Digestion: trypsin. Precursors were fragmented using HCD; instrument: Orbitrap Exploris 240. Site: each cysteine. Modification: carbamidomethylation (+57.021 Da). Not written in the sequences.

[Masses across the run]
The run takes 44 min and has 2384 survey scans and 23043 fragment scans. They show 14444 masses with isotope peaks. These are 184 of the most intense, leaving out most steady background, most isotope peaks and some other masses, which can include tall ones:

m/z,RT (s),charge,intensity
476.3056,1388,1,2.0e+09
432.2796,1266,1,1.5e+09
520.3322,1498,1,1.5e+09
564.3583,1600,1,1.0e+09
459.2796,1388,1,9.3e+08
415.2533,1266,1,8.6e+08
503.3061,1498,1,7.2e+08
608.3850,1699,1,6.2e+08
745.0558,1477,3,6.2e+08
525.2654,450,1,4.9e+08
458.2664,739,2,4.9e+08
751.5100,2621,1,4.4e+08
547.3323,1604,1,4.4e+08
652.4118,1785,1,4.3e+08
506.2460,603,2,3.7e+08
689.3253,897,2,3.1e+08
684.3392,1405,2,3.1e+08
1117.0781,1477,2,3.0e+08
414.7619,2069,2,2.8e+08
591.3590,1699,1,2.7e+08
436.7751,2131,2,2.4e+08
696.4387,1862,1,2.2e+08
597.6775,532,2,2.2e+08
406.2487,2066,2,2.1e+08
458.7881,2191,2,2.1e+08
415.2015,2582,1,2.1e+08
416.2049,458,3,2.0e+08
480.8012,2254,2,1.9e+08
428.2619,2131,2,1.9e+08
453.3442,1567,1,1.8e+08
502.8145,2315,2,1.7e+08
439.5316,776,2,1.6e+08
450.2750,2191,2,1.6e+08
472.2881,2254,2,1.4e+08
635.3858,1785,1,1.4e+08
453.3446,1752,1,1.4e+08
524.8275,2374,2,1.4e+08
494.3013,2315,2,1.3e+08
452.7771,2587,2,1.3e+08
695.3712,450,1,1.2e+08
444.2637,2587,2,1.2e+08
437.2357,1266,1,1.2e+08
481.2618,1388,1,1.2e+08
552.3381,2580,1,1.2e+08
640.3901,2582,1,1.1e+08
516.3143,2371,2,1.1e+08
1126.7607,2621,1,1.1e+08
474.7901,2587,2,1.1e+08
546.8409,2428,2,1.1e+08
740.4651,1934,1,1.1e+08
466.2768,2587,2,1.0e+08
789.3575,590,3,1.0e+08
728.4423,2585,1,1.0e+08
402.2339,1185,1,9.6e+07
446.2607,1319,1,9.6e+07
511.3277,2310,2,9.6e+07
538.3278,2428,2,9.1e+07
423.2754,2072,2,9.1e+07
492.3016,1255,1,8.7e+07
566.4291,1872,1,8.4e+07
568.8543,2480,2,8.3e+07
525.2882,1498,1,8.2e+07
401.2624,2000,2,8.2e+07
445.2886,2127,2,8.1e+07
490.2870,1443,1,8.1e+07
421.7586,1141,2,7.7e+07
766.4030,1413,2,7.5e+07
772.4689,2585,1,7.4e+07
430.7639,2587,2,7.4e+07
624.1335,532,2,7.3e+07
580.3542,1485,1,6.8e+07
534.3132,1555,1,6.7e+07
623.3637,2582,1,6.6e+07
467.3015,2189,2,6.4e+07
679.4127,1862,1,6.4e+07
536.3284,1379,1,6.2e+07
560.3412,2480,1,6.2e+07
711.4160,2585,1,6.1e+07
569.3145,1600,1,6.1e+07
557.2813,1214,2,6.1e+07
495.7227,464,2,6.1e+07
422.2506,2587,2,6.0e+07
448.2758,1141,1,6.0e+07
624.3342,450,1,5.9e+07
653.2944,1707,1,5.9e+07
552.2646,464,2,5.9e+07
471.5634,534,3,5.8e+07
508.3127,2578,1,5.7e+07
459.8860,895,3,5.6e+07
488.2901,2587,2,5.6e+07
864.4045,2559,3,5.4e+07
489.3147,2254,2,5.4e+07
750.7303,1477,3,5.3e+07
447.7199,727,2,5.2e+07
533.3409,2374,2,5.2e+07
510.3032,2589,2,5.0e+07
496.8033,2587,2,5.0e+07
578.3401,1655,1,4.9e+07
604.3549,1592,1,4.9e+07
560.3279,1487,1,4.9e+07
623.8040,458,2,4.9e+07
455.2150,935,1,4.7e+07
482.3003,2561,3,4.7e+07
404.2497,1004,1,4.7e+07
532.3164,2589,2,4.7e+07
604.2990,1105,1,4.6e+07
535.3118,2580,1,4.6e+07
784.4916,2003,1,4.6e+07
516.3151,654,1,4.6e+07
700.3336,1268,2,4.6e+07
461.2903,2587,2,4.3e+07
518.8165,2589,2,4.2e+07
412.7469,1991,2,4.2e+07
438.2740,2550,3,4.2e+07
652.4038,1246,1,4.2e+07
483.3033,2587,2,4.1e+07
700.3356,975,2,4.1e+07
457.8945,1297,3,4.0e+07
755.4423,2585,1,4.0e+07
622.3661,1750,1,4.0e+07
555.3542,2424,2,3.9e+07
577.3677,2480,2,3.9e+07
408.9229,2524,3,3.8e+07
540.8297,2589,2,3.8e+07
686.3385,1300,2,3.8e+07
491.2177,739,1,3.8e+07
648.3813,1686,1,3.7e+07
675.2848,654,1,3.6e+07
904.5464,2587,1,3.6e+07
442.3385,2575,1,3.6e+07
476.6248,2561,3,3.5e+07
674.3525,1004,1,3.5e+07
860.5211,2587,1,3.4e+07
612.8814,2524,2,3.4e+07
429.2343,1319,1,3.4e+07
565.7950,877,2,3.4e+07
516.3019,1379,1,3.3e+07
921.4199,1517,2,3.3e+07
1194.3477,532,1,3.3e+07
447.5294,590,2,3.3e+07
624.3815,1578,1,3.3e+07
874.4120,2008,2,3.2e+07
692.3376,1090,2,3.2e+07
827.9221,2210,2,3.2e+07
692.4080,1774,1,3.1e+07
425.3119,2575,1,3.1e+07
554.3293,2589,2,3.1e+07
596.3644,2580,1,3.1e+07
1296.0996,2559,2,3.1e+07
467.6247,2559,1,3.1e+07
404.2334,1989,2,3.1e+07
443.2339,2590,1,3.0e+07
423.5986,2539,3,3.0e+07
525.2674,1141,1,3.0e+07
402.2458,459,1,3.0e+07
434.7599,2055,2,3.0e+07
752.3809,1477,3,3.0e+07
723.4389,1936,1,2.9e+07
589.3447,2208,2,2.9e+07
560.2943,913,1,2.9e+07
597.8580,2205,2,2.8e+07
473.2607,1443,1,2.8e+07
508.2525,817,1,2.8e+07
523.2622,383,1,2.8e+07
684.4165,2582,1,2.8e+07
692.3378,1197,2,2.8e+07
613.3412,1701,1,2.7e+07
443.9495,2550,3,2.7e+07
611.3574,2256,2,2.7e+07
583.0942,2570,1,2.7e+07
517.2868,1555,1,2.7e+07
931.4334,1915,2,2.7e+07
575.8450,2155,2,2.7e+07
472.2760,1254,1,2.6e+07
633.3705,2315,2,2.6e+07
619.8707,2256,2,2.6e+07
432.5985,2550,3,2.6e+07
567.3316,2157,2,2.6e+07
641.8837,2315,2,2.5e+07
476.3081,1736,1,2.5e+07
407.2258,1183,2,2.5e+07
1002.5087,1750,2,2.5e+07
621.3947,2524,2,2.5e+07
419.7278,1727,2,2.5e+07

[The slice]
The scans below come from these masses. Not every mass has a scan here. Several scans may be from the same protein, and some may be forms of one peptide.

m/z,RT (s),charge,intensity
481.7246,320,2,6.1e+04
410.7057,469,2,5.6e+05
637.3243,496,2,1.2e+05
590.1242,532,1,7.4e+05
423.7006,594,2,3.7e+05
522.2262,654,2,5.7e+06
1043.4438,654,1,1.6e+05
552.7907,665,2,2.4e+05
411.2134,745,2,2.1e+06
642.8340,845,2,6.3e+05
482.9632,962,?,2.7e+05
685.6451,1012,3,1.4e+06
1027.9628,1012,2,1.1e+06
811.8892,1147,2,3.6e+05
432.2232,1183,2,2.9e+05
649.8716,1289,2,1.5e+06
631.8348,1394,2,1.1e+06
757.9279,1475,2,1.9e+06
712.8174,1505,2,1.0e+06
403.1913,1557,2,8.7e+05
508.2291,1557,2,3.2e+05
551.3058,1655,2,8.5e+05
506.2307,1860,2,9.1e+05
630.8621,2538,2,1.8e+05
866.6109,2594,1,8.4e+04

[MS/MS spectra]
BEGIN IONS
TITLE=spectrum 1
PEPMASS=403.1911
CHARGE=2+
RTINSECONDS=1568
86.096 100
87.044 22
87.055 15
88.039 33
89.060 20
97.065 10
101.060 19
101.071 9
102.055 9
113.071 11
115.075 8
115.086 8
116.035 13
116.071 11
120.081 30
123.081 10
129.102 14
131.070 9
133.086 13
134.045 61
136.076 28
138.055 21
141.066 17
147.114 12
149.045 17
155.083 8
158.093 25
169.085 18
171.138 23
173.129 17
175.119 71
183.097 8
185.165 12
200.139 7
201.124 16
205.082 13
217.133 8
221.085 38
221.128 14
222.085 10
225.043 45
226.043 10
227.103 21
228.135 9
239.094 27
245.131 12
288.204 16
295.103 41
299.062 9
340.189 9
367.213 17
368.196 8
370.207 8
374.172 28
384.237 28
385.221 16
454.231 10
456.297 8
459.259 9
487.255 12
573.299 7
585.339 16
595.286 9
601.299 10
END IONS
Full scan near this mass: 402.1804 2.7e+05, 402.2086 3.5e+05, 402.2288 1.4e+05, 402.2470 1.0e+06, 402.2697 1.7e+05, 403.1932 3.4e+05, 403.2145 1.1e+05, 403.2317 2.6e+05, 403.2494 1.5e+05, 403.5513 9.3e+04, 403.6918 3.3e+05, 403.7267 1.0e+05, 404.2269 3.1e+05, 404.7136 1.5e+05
Peak annotations: y1 +D = 134.05; y2 +A = 205.08; b2 +FP = 245.13; b3 +E = 374.17; b4 +L = 487.26; b5 +N = 601.30; y1-H2O = 116.04; a2 = 217.13; a4 = 459.26; int PEL = 340.19; int PELN = 454.23; imm L/I = 86.10; imm N = 87.06; imm D = 88.04; imm E = 102.06; imm F = 120.08
Call: FPELNAD
Certainty: confident, 98%
Runners-up: none in contention

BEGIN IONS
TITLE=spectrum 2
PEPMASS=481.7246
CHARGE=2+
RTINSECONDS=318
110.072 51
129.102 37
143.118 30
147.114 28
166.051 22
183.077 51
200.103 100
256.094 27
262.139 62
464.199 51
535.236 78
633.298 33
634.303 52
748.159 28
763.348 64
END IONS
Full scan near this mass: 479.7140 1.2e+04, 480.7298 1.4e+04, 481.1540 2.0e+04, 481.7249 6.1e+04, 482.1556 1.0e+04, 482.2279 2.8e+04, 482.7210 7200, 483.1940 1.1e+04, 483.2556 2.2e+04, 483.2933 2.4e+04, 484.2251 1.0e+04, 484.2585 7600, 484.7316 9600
Peak annotations: y1 +K = 147.11; y2 +D = 262.14; y4 +SD = 464.20; y5 +A = 535.24; y6 +V = 634.30; y7 +E = 763.35; b2 +AQ = 200.10; y1-H2O = 129.10; b2-NH3 = 183.08
Call: AQEVASDDK
Certainty: confident, 99%
Runners-up: none in contention

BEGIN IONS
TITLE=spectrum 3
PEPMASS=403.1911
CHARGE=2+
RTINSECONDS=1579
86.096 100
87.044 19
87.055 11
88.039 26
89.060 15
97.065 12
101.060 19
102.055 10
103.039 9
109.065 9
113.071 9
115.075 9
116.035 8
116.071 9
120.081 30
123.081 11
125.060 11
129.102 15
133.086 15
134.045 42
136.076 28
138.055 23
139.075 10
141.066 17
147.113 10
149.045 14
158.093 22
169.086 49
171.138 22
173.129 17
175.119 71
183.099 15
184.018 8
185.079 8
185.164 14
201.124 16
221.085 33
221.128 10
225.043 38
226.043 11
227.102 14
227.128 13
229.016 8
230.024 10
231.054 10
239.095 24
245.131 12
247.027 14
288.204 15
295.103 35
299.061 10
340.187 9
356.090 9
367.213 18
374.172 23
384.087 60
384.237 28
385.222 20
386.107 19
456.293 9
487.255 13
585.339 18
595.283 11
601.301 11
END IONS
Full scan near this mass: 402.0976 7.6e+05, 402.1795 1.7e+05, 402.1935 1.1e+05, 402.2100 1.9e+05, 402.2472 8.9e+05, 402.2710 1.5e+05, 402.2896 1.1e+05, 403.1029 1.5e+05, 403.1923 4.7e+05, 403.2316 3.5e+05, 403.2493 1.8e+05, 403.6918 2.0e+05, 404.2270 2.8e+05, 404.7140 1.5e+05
The same precursor as scan 1 and at about the same time. The peaks in common include scan 1's b2, b3, b4, b5 and y1.
Peak annotations: y1 +D = 134.05; b2 +FP = 245.13; b3 +E = 374.17; b4 +L = 487.26; b5 +N = 601.30; y1-H2O = 116.04; imm L/I = 86.10; imm N = 87.06; imm D = 88.04; imm E = 102.06; imm F = 120.08
Call: FPELNAD
Certainty: fairly confident, 95%
Runners-up: none in contention

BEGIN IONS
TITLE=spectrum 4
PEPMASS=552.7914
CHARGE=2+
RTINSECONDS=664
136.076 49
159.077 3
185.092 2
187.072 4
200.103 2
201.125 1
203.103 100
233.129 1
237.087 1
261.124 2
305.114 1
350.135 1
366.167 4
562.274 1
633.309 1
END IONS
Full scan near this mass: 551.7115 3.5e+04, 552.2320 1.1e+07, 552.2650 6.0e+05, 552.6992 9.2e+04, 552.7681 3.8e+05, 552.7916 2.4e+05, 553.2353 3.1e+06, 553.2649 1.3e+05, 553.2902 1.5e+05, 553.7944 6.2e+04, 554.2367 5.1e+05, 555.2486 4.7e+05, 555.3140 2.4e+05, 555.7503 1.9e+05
Peak annotations: b2 +AQ = 200.10
Call: AQVGTM(+15.99)PIGSK
Certainty: tentative, 60%
Runners-up: something unlisted - tentative, 40%

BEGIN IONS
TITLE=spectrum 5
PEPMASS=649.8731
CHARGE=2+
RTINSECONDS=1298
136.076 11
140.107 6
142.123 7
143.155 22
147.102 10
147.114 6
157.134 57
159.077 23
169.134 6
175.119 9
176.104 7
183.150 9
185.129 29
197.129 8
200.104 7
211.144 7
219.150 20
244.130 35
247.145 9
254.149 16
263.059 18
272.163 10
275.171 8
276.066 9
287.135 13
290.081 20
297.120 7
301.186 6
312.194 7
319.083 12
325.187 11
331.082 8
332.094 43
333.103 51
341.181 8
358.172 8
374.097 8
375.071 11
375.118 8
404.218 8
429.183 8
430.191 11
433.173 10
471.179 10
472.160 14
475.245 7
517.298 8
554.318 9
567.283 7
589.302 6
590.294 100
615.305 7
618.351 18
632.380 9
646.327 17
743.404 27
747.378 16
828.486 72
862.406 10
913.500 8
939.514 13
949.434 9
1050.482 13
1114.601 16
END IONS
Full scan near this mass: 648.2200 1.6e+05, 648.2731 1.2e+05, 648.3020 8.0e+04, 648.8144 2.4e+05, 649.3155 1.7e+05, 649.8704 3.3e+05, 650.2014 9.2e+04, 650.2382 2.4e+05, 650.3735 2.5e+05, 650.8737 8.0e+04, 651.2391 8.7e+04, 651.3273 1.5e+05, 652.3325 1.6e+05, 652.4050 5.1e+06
Peak annotations: y1 +K = 147.11; y2 +Q = 275.17; y3 +E = 404.22; y4 +L = 517.30; y5 +T = 618.35; y7 +PI = 828.49; y10 +SAQ = 1114.60; b2 +AI = 185.13; b3 +S = 272.16; y8-NH3 = 939.51; b3-H2O = 254.15; b4-H2O = 325.19; a2 = 157.13; int SAQ = 287.14; int PIT = 312.19; int PITLE = 554.32
Call: AISAQPITLEQK
Certainty: confident, 99%
Runners-up: none in contention

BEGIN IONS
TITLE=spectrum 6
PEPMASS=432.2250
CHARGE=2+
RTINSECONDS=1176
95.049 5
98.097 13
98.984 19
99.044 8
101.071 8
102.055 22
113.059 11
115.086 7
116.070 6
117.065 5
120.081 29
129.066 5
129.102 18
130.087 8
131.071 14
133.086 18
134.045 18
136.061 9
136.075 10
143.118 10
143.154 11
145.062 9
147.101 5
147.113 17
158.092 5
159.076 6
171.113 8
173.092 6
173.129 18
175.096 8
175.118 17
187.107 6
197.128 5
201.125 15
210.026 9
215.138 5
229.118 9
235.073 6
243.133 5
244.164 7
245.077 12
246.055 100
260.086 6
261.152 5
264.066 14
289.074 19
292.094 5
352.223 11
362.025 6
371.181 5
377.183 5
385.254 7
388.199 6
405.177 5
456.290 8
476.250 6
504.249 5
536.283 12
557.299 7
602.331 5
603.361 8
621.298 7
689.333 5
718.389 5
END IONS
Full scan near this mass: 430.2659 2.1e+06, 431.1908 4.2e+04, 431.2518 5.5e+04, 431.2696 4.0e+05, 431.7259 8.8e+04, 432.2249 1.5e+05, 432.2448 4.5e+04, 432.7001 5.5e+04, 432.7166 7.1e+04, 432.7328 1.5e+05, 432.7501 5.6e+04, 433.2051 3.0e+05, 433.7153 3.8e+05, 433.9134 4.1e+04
Peak annotations: y1 +R = 175.12; y3 +PL = 385.25; y4 +A = 456.29; y5 +F = 603.36; y6 +D = 718.39; b2 +SG = 145.06; b3 +D = 260.09; y1-NH3 = 158.09; a2 = 117.07; imm F = 120.08
Call: SGDFAPLR as its M+1 isotope
Certainty: leaning, 80%
Runners-up: something unlisted - doubtful, 20%

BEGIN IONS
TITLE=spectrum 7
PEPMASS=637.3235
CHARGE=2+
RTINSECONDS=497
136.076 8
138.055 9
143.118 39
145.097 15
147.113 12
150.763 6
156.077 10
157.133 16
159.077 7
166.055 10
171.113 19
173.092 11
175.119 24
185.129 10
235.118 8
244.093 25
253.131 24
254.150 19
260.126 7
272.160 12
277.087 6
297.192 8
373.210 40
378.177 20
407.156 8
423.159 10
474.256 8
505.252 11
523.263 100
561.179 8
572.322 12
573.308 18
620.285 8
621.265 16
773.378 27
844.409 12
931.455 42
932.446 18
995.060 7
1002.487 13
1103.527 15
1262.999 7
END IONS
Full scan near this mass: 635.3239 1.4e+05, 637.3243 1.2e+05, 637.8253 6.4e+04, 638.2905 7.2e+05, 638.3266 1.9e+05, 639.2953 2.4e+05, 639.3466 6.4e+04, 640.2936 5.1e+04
Peak annotations: y1 +K = 147.11; y3 +PE = 373.21; y4 +T = 474.26; y7 +GNQ = 773.38; y8 +A = 844.41; y9 +S = 931.46; y10 +A = 1002.49; y11 +T = 1103.53; b2 +AV = 171.11; b3 +T = 272.16; b3-H2O = 254.15; a2 = 143.12; int TAS = 260.13
Call: AVTASAGNQTPEK
Certainty: confident, 99%
Runners-up: none in contention

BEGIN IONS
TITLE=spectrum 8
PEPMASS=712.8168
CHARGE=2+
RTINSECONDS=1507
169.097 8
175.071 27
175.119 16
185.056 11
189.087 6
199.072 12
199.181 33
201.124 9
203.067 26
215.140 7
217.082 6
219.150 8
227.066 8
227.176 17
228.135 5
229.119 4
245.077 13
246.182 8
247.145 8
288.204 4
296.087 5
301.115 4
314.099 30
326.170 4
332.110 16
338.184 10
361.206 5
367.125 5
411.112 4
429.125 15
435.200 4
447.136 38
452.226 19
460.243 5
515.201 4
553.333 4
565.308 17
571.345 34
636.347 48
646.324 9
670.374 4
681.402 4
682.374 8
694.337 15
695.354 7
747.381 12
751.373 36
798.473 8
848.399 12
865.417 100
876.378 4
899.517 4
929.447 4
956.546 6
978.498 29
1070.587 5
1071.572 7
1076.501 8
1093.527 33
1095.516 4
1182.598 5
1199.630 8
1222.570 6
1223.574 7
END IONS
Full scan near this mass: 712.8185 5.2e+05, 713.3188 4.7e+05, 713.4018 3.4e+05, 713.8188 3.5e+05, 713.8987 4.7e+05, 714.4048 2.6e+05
Peak annotations: y1 +R = 175.12; y2 +Y = 338.18; y3 +N = 452.23; y4 +L = 565.31; y5 +A = 636.35; y6 +D = 751.37; y7 +N = 865.42; y8 +I = 978.50; y9 +D = 1093.53; y10 +E = 1222.57; b2 +DS = 203.07; b3 +E = 332.11; b4 +D = 447.14; y3-NH3 = 435.20; y9-NH3 = 1076.50; b2-H2O = 185.06; b3-H2O = 314.10; b4-H2O = 429.13; a2 = 175.07; int SE-CO = 189.09; int SE-H2O = 199.07; int DI-CO = 201.12; int SE = 217.08; int ED-H2O = 227.07; int IN = 228.14; int DI = 229.12; int ED = 245.08; int NDA = 301.12; y10 isotope = 1223.57
Call: DSEDINDALNYR
Certainty: confident, 99%
Runners-up: none in contention
Likely interfering peptide: ILENGTVQPLDVK (2+, m/z 713.40): b2 = 227.18; y2 = 246.18; y3 = 361.21; y5 = 571.35; y7 = 798.47; y8 = 899.52; y9 = 956.55; y10 = 1070.59; y11 = 1199.63

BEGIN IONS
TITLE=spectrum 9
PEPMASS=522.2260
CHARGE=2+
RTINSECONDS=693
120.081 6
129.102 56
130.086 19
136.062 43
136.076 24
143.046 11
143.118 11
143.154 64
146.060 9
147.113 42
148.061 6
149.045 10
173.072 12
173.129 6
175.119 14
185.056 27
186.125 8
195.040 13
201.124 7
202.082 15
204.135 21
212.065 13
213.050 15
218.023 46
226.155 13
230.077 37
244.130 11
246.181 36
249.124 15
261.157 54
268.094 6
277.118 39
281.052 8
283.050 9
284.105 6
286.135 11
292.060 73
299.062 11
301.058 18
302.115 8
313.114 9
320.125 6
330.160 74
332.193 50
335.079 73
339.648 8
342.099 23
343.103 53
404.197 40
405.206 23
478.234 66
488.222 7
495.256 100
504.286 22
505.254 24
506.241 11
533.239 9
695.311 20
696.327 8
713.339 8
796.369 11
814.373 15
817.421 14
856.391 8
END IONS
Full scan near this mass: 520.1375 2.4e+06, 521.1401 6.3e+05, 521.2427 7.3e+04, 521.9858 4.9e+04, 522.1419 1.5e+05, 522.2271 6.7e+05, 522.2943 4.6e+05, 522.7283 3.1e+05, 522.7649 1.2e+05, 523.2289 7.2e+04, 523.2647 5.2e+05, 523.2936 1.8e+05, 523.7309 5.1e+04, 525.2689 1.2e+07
Peak annotations: y1 +K = 147.11; y2 +G = 204.14; y3 +G = 261.16; y4 +A = 332.19; y5 +Y = 495.26; y7 +TW(+31.99) = 814.37; b2 +DN = 230.08; y1-H2O = 129.10; y1-NH3 = 130.09; y2-H2O = 186.13; y3-NH3 = 244.13; y5-NH3 = 478.23; y7-H2O = 796.37; b2-H2O = 212.07; b2-NH3 = 213.05; b3-H2O = 313.11; a2 = 202.08; imm Y = 136.08
Call: DNTW(+31.99)YAGGK
Certainty: fairly confident, 90%
Runners-up: none in contention

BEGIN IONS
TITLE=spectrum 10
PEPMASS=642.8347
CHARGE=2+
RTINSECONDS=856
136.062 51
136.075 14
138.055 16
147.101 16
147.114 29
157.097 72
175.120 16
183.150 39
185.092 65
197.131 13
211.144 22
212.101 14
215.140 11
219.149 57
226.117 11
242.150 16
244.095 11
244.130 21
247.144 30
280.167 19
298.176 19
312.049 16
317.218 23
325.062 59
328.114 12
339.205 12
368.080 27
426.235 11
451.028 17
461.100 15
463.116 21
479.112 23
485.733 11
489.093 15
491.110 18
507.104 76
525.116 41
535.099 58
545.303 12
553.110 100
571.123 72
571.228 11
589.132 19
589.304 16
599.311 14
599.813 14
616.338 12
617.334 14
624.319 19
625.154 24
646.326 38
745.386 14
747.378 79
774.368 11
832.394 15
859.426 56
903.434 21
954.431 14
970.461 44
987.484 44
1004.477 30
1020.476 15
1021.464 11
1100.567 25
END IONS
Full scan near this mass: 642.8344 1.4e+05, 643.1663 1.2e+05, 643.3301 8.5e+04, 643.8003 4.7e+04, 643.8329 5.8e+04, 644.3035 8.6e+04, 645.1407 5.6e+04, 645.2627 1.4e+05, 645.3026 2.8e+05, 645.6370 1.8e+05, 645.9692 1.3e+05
Peak annotations: y1 +K = 147.11; y3 +GL = 317.22; y5 +NN = 545.30; y6 +A = 616.34; y7 +E = 745.39; y8 +N = 859.43; y9 +Q = 987.48; y10 +I = 1100.57; y11^2+ +P = 599.31; b2 +SP = 185.09; b3 +I = 298.18; b4 +Q = 426.24; y9-NH3 = 970.46; y9-NH3^2+ = 485.73; b3-H2O = 280.17; a2 = 157.10; int PIQ = 339.21; y11^2+ isotope = 599.81
Call: SPIQNEANNGLK
Certainty: confident, 99%
Runners-up: none in contention

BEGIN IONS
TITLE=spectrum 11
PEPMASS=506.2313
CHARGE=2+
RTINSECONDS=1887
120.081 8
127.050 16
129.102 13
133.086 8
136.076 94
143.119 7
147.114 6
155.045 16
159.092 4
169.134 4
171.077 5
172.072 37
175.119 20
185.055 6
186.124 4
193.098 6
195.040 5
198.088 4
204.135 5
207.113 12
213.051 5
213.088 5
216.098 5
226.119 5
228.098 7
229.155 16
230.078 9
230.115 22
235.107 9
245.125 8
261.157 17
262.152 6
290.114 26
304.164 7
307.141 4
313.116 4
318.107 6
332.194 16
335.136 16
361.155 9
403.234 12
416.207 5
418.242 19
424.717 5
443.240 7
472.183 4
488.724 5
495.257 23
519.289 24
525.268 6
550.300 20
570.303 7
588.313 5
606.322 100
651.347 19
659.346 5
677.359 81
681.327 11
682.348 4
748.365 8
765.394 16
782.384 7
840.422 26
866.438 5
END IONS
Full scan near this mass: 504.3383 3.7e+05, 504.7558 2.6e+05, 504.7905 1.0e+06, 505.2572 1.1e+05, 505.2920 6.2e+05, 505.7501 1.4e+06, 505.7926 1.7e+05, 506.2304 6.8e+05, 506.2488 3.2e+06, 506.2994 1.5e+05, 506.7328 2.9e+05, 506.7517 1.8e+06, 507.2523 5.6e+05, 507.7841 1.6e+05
Against scan 9, the neutral mass is about 31.99 Da lighter. Recurring here: scan 9's b2, y1, y2, y3, y4 and y5. Moved by the same mass: that scan's y7 to 782.38.
Peak annotations: y1 +K = 147.11; y2 +G = 204.14; y3 +G = 261.16; y4 +A = 332.19; y5 +Y = 495.26; y7 +TW = 782.38; b2 +DN = 230.08; y1-H2O = 129.10; y2-H2O = 186.12; b2-NH3 = 213.05; b3-H2O = 313.12; imm Y = 136.08; imm W = 159.09
Call: DNTWYAGGK
Certainty: confident, 99%
Runners-up: none in contention
Likely interfering peptide: GNYASTGVSR (2+, m/z 506.25): b2 = 172.07; y1 = 175.12; y2 = 262.15; b3 = 335.14; y4 = 418.24; y5 = 519.29; y6 = 606.32; y7 = 677.36; y8 = 840.42

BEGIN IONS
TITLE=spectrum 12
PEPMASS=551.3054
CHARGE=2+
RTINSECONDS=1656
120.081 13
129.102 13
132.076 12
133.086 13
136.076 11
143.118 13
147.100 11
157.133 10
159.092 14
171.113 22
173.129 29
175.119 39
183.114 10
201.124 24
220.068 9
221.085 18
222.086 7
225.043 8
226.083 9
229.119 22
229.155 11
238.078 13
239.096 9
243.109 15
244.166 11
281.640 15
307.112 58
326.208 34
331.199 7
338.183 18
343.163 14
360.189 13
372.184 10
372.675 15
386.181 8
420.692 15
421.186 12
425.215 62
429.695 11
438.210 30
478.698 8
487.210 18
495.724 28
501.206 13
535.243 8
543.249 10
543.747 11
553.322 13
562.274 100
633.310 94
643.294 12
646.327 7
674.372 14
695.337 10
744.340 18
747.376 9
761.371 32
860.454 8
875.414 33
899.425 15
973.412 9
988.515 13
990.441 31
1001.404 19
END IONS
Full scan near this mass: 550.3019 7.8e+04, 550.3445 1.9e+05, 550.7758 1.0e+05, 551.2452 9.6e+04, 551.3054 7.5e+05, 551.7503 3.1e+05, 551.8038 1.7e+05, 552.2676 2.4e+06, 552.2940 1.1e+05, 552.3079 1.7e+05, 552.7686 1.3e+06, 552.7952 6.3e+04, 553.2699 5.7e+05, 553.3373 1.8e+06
Peak annotations: y2 +PK = 244.17; y3 +S = 331.20; y6 +ETL = 674.37; y7 +W = 860.45; y9 +GA = 988.52; b2 +LG = 171.11; y1-H2O = 129.10; a2 = 143.12; imm W = 159.09
Call: LGAWETLSPK
Certainty: fairly confident, 90%
Runners-up: none in contention
Likely interfering peptide: LDNQAHSYR (2+, m/z 552.27): y1 = 175.12; b2 = 229.12; y2 = 338.18; b3 = 343.16; y3 = 425.22; y4 = 562.27; y5 = 633.31; y6 = 761.37; y7 = 875.41; y8 = 990.44

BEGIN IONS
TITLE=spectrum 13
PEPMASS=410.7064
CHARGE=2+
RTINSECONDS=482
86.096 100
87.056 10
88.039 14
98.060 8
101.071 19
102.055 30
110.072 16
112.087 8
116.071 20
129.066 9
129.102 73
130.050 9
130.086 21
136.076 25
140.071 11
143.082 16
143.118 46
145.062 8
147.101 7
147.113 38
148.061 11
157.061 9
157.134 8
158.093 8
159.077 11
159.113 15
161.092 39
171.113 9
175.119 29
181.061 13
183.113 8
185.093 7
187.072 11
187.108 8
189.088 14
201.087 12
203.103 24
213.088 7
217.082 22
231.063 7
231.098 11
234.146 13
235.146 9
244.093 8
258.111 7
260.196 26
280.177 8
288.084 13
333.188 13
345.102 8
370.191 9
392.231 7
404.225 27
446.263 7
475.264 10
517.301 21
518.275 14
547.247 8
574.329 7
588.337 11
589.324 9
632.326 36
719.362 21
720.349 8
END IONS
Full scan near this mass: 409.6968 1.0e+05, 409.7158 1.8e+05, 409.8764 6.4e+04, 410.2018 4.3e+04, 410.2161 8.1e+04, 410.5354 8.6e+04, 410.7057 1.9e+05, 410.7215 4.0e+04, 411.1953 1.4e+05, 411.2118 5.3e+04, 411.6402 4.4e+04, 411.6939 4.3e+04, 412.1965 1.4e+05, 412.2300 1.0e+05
Peak annotations: y1 +K = 147.11; y2 +L = 260.20; y4 +GE = 446.26; y5 +A = 517.30; y6 +D = 632.33; y7 +S = 719.36; b2 +TS = 189.09; y1-H2O = 129.10; y1-NH3 = 130.09; a2 = 161.09; int DAG = 244.09; int AGE = 258.11; imm L/I = 86.10; imm D = 88.04; imm E = 102.06
Call: TSDAGELK
Certainty: confident, 99%
Runners-up: none in contention

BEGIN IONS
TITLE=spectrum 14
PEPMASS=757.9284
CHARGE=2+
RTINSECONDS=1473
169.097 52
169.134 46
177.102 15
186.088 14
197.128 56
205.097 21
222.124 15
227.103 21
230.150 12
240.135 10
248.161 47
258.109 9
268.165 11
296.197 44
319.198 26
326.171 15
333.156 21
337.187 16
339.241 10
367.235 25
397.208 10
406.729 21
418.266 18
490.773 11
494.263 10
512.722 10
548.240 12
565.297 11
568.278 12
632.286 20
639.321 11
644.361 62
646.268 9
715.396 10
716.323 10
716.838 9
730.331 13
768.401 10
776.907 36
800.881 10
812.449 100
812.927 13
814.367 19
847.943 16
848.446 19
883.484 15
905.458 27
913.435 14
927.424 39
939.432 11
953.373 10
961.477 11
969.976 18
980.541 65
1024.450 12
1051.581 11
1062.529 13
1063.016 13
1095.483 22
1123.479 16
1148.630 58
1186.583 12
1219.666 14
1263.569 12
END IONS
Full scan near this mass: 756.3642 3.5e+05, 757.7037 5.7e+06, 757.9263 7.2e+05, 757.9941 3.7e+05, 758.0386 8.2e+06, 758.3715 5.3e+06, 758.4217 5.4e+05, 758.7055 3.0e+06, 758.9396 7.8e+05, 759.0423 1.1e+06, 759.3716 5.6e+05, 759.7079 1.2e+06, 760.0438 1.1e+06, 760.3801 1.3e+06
Peak annotations: y2 +TK = 248.16; y3 +A = 319.20; y4 +V = 418.27; y6 +PE = 644.36; y7 +A = 715.40; y8 +P = 812.45; y8^2+ = 406.73; y9 +A = 883.48; y10 +P = 980.54; y10^2+ = 490.77; y11 +A = 1051.58; y12 +P = 1148.63; y13 +A = 1219.67; b2 +PV = 197.13; b3 +V = 296.20; b4 +A = 367.24; y2-H2O = 230.15; a2 = 169.13; a4 = 339.24; int AP = 169.10; int PE = 227.10; int APA = 240.14; int VAP = 268.17; int PEV = 326.17; int APAP = 337.19; int APEV = 397.21; int PAPEV = 494.26; int PAPEVA = 565.30
Call: PVVAPAPAPAPEVATK
Certainty: fairly confident, 90%
Runners-up: none in contention

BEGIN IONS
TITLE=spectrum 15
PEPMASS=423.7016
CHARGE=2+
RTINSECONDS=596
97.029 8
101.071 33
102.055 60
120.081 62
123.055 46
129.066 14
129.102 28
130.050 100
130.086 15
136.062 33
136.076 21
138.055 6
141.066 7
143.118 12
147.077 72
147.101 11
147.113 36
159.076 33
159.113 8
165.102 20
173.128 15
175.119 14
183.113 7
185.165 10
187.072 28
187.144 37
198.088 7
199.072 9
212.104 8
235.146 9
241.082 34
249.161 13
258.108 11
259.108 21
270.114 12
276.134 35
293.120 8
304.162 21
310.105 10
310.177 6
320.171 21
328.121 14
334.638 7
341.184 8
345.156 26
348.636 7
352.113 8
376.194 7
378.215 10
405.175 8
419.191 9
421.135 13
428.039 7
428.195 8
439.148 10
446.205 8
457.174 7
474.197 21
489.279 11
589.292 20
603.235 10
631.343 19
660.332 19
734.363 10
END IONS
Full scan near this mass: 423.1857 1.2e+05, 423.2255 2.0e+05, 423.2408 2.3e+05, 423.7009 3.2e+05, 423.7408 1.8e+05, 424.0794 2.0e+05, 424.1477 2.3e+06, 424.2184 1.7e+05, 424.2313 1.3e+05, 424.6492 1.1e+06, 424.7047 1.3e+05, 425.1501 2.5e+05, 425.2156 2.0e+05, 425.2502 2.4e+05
Peak annotations: y1 +R = 175.12; y2 +E = 304.16; y3 +D = 419.19; y5 +GI = 589.29; y6 +A = 660.33; b2 +DA = 187.07; b3 +A = 258.11; a2 = 159.08; imm E = 102.06
Call: DAAGIDER
Certainty: fairly confident, 90%
Runners-up: none in contention

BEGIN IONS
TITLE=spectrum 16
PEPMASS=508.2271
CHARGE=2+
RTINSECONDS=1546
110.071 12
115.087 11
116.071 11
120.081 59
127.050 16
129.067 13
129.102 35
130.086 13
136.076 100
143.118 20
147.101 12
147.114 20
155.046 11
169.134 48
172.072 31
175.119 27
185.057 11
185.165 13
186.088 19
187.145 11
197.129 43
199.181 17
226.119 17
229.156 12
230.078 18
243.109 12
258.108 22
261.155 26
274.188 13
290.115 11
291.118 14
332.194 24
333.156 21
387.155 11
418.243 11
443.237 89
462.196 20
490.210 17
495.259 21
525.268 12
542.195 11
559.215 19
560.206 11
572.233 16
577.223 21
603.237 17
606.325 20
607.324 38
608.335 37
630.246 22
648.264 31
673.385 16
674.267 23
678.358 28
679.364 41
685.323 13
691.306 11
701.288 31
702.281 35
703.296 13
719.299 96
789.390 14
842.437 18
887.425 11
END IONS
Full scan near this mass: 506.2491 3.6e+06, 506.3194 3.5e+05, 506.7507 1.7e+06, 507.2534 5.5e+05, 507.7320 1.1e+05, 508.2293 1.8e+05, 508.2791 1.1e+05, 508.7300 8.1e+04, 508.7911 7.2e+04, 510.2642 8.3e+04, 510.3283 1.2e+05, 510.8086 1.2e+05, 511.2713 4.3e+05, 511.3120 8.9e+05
Relative to scan 11, this peptide measures about 3.99 Da heavier. Recurring here: that scan's b2, y1, y3, y4 and y5.
Peak annotations: y1 +K = 147.11; y3 +GG = 261.16; y4 +A = 332.19; y5 +Y = 495.26; y6 +W(+3.99) = 685.32; b2 +DN = 230.08; y1-H2O = 129.10; y1-NH3 = 130.09; imm Y = 136.08
Call: DNTW(+3.99)YAGGK
Certainty: leaning, 75%
Runners-up: something unlisted - doubtful, 25%

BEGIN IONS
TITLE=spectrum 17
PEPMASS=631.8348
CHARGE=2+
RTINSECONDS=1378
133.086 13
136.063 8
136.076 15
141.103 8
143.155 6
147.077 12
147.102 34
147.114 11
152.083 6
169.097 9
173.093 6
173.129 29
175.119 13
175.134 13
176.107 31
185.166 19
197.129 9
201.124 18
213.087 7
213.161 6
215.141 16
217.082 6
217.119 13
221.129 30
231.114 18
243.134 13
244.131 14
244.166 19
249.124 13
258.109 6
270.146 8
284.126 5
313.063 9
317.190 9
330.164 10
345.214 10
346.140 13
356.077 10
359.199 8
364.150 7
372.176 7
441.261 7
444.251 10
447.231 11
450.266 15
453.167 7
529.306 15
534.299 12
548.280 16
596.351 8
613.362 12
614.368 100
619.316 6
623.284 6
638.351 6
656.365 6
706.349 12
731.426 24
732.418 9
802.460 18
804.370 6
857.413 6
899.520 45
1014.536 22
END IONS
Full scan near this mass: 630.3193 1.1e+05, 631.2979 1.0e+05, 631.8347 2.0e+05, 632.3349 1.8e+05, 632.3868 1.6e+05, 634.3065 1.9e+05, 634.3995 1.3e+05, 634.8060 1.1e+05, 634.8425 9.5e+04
Peak annotations: y1 +K = 147.11; y2 +P = 244.17; y3 +T = 345.21; y7 = 731.43; y8 +A = 802.46; y9 +P = 899.52; y9^2+ = 450.27; y10 +D = 1014.54; b2 +FT = 249.12; b3 +D = 364.15; y6-NH3 = 613.36; y9-H2O^2+ = 441.26; b2-H2O = 231.11; b3-H2O = 346.14; a2 = 221.13; int PAT = 270.15; int DPA = 284.13
Call: FTDPATTLATPK
Certainty: confident, 99%
Runners-up: none in contention

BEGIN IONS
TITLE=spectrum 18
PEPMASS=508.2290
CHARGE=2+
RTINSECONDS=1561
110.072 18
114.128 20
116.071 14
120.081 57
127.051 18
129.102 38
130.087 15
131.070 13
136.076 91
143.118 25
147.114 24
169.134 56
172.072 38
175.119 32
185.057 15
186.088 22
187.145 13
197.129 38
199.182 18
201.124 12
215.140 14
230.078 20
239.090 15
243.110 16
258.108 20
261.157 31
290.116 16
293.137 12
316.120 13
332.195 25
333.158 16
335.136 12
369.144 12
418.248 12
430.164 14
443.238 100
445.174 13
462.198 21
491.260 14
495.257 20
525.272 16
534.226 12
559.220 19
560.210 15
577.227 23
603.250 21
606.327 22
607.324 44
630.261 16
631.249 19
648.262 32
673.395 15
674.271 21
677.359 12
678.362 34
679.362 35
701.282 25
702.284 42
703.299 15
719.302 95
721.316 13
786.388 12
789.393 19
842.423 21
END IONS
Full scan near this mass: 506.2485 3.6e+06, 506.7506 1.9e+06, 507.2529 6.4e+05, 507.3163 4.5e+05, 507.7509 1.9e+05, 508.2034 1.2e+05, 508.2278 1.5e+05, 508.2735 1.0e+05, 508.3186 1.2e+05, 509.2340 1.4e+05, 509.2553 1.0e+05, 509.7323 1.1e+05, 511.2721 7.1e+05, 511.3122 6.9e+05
Against scan 11, the neutral mass is about 4.00 Da heavier. Recurring here: that scan's b2, y1, y3, y4 and y5. Moved by the same mass: that scan's y7 to 786.39.
Peak annotations: y1 +K = 147.11; y3 +GG = 261.16; y4 +A = 332.20; y5 +Y = 495.26; y7 +TW(+3.99) = 786.39; b2 +DN = 230.08; y1-H2O = 129.10; y1-NH3 = 130.09; imm Y = 136.08
Call: DNTW(+3.99)YAGGK
Certainty: leaning, 75%
Runners-up: something unlisted - doubtful, 25%

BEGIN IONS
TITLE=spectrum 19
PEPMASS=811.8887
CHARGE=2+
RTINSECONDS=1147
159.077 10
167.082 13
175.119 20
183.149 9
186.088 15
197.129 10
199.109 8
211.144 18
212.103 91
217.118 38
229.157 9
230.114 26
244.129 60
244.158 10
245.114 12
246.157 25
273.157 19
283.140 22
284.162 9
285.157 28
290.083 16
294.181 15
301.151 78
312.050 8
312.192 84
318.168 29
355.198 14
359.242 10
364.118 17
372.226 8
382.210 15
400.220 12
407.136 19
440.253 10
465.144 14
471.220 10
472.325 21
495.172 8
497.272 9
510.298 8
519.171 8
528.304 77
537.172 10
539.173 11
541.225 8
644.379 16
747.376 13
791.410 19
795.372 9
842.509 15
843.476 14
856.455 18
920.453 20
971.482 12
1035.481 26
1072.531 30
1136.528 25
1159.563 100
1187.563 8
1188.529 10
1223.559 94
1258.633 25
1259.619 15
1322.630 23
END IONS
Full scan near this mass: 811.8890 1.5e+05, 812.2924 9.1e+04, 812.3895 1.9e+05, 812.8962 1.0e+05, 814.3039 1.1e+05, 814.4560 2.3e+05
Peak annotations: y1 +R = 175.12; y2 +A = 246.16; y3 +I = 359.24; y4 +I = 472.33; y6 +GD = 644.38; y7 +M(+15.99) = 791.41; y8 +E = 920.45; y9 +D = 1035.48; y10 +T = 1136.53; y11 +S = 1223.56; y12 +V = 1322.63; b2 +GT = 159.08; b3 +A = 230.11; b4 +A = 301.15; b5 +V = 400.22; y8-CH4SO = 856.46; y9-CH4SO = 971.48; y10-CH4SO = 1072.53; y11-CH4SO = 1159.56; y12-CH4SO = 1258.63; b3-H2O = 212.10; b4-H2O = 283.14; b5-H2O = 382.21; a4 = 273.16; a5 = 372.23; int TAA = 244.13
Call: GTAAVSTDEM(+15.99)GDIIAR
Certainty: confident, 99%
Runners-up: none in contention

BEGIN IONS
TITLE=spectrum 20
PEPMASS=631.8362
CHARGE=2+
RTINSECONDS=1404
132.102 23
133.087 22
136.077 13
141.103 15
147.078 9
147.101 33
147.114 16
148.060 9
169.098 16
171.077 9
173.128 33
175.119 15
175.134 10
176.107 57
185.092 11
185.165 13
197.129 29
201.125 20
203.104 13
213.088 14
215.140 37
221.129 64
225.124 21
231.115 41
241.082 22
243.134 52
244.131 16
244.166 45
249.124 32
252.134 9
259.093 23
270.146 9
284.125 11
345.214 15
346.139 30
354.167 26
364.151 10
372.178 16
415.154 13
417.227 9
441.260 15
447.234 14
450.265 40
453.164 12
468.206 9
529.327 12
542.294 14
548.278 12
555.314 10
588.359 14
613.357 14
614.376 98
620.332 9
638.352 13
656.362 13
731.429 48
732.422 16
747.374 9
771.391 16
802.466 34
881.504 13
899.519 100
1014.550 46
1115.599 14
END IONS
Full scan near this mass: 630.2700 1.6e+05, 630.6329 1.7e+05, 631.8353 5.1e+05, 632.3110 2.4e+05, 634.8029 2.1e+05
The same precursor as scan 17 and at about the same time. Shared peaks include that scan's y1, y2, y3, y7, y8, y9, y9^2+ and y10.
Peak annotations: y1 +K = 147.11; y2 +P = 244.17; y3 +T = 345.21; y7 = 731.43; y8 +A = 802.47; y9 +P = 899.52; y9^2+ = 450.27; y10 +D = 1014.55; y11 +T = 1115.60; b2 +FT = 249.12; b3 +D = 364.15; y6-NH3 = 613.36; y9-H2O = 881.50; y9-H2O^2+ = 441.26; b2-H2O = 231.12; b3-H2O = 346.14; a2 = 221.13; int PAT-H2O = 252.13; int PAT = 270.15; int DPA = 284.13; int PATTLA = 555.31
Call: FTDPATTLATPK
Certainty: confident, 99%
Runners-up: none in contention

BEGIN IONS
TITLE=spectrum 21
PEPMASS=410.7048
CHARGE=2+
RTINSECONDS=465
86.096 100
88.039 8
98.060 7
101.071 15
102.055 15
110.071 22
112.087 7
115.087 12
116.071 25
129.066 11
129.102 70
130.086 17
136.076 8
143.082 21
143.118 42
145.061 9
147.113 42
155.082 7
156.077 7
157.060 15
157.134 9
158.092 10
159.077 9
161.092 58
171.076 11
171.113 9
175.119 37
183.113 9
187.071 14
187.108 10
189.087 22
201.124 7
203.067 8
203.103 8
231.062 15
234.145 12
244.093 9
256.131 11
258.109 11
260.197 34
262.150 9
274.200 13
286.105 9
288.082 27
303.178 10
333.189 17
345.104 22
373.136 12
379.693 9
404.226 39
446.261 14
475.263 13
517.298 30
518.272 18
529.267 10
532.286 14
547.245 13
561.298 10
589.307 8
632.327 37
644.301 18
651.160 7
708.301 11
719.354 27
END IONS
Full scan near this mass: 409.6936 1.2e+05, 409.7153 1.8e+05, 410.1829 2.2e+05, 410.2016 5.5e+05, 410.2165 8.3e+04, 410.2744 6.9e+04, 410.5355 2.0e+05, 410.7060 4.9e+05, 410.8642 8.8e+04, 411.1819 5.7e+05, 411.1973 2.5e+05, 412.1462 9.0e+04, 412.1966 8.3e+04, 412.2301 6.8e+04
The same precursor as scan 13 and at about the same time. Shared peaks include scan 13's b2, y1, y2, y4, y5, y6 and y7.
Peak annotations: y1 +K = 147.11; y2 +L = 260.20; y4 +GE = 446.26; y5 +A = 517.30; y6 +D = 632.33; y7 +S = 719.35; b2 +TS = 189.09; y1-H2O = 129.10; y1-NH3 = 130.09; b2-H2O = 171.08; b3-H2O = 286.11; a2 = 161.09; int DAG = 244.09; int AGE = 258.11; int DAGE = 373.14; imm L/I = 86.10; imm D = 88.04; imm E = 102.06
Call: TSDAGELK
Certainty: confident, 99%
Runners-up: none in contention

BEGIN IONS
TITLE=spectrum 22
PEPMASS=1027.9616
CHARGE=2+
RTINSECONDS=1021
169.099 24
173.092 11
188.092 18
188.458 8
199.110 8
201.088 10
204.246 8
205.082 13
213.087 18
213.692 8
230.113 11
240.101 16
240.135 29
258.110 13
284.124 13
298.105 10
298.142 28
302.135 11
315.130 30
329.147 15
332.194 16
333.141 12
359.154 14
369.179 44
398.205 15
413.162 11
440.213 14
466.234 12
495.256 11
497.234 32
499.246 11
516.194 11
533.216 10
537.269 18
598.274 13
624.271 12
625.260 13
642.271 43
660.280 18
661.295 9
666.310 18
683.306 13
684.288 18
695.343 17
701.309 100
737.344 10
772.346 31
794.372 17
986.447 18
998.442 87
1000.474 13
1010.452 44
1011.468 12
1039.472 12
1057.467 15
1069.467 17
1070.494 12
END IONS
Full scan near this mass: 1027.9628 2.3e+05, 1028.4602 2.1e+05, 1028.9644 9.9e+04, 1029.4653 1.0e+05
Peak annotations: y2 +GE = 205.08; y3 +Q = 333.14; y5 +AE = 533.22; y7 +PA = 701.31; y8 +A = 772.35; y10 +PE = 998.44; y11 +A = 1069.47; b2 +EA = 201.09; b3 +T = 302.14; b6 +EQT = 660.28; b10 = 986.45; b11 +A = 1057.47; y3-H2O = 315.13; y5-NH3 = 516.19; y7-H2O = 683.31; y7-NH3 = 684.29; b3-H2O = 284.12; b4-H2O = 413.16; b6-H2O = 642.27; b11-H2O = 1039.47; a2 = 173.09; int AP = 169.10; int QT = 230.11; int AAP = 240.14; int EQ = 258.11; int APE = 298.14; int AEQ = 329.15; int TEQ = 359.15; int AAPE = 369.18; int PSAAA = 398.21; int PSAAAP = 495.26; int PAAEQ = 497.23; int PEAPAA = 537.27
Call: EATEQTPSAAAPEAPAAEQGE
Certainty: confident, 99%
Runners-up: none in contention

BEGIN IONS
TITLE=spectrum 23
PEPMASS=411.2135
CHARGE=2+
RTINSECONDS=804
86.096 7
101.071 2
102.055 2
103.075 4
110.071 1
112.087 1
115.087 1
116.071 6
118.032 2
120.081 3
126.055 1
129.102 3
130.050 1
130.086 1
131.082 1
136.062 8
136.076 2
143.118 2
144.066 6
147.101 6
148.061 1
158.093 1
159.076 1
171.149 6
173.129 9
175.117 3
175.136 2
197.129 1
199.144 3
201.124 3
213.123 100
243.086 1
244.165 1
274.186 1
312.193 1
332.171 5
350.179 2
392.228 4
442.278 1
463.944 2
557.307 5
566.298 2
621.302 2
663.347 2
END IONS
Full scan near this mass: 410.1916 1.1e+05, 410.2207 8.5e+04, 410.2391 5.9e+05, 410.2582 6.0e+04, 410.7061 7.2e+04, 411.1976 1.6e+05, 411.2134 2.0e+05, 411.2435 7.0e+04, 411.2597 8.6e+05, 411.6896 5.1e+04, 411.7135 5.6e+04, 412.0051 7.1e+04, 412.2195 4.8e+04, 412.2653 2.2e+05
Peak annotations: y1 +R = 175.12; y2 +V = 274.19; y4 +YE = 566.30; y5 +P = 663.35; y5^2+ = 332.17; b2 +AS = 159.08; y1-NH3 = 158.09; a2 = 131.08; imm E = 102.06; imm R-NH3 = 112.09; imm Y = 136.08
Call: ASPYEVR
Certainty: fairly confident, 90%
Runners-up: none in contention

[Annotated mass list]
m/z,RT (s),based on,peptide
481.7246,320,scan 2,AQEVASDDK
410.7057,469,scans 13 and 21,TSDAGELK
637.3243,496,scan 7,AVTASAGNQTPEK
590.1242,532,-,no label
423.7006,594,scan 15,DAAGIDER
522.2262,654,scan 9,DNTW(+31.99)YAGGK
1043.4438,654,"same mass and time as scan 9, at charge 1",DNTW(+31.99)YAGGK
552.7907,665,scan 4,AQVGTM(+15.99)PIGSK (uncertain)
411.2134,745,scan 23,ASPYEVR
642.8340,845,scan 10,SPIQNEANNGLK
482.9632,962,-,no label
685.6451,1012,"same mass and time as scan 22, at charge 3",EATEQTPSAAAPEAPAAEQGE
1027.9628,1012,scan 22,EATEQTPSAAAPEAPAAEQGE
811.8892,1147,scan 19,GTAAVSTDEM(+15.99)GDIIAR
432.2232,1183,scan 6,SGDFAPLR as its M+1 isotope (uncertain)
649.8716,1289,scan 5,AISAQPITLEQK
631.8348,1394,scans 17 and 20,FTDPATTLATPK
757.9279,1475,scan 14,PVVAPAPAPAPEVATK
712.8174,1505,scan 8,DSEDINDALNYR
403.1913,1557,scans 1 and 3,FPELNAD
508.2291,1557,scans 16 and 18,DNTW(+3.99)YAGGK (uncertain)
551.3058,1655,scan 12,LGAWETLSPK
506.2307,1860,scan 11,DNTWYAGGK
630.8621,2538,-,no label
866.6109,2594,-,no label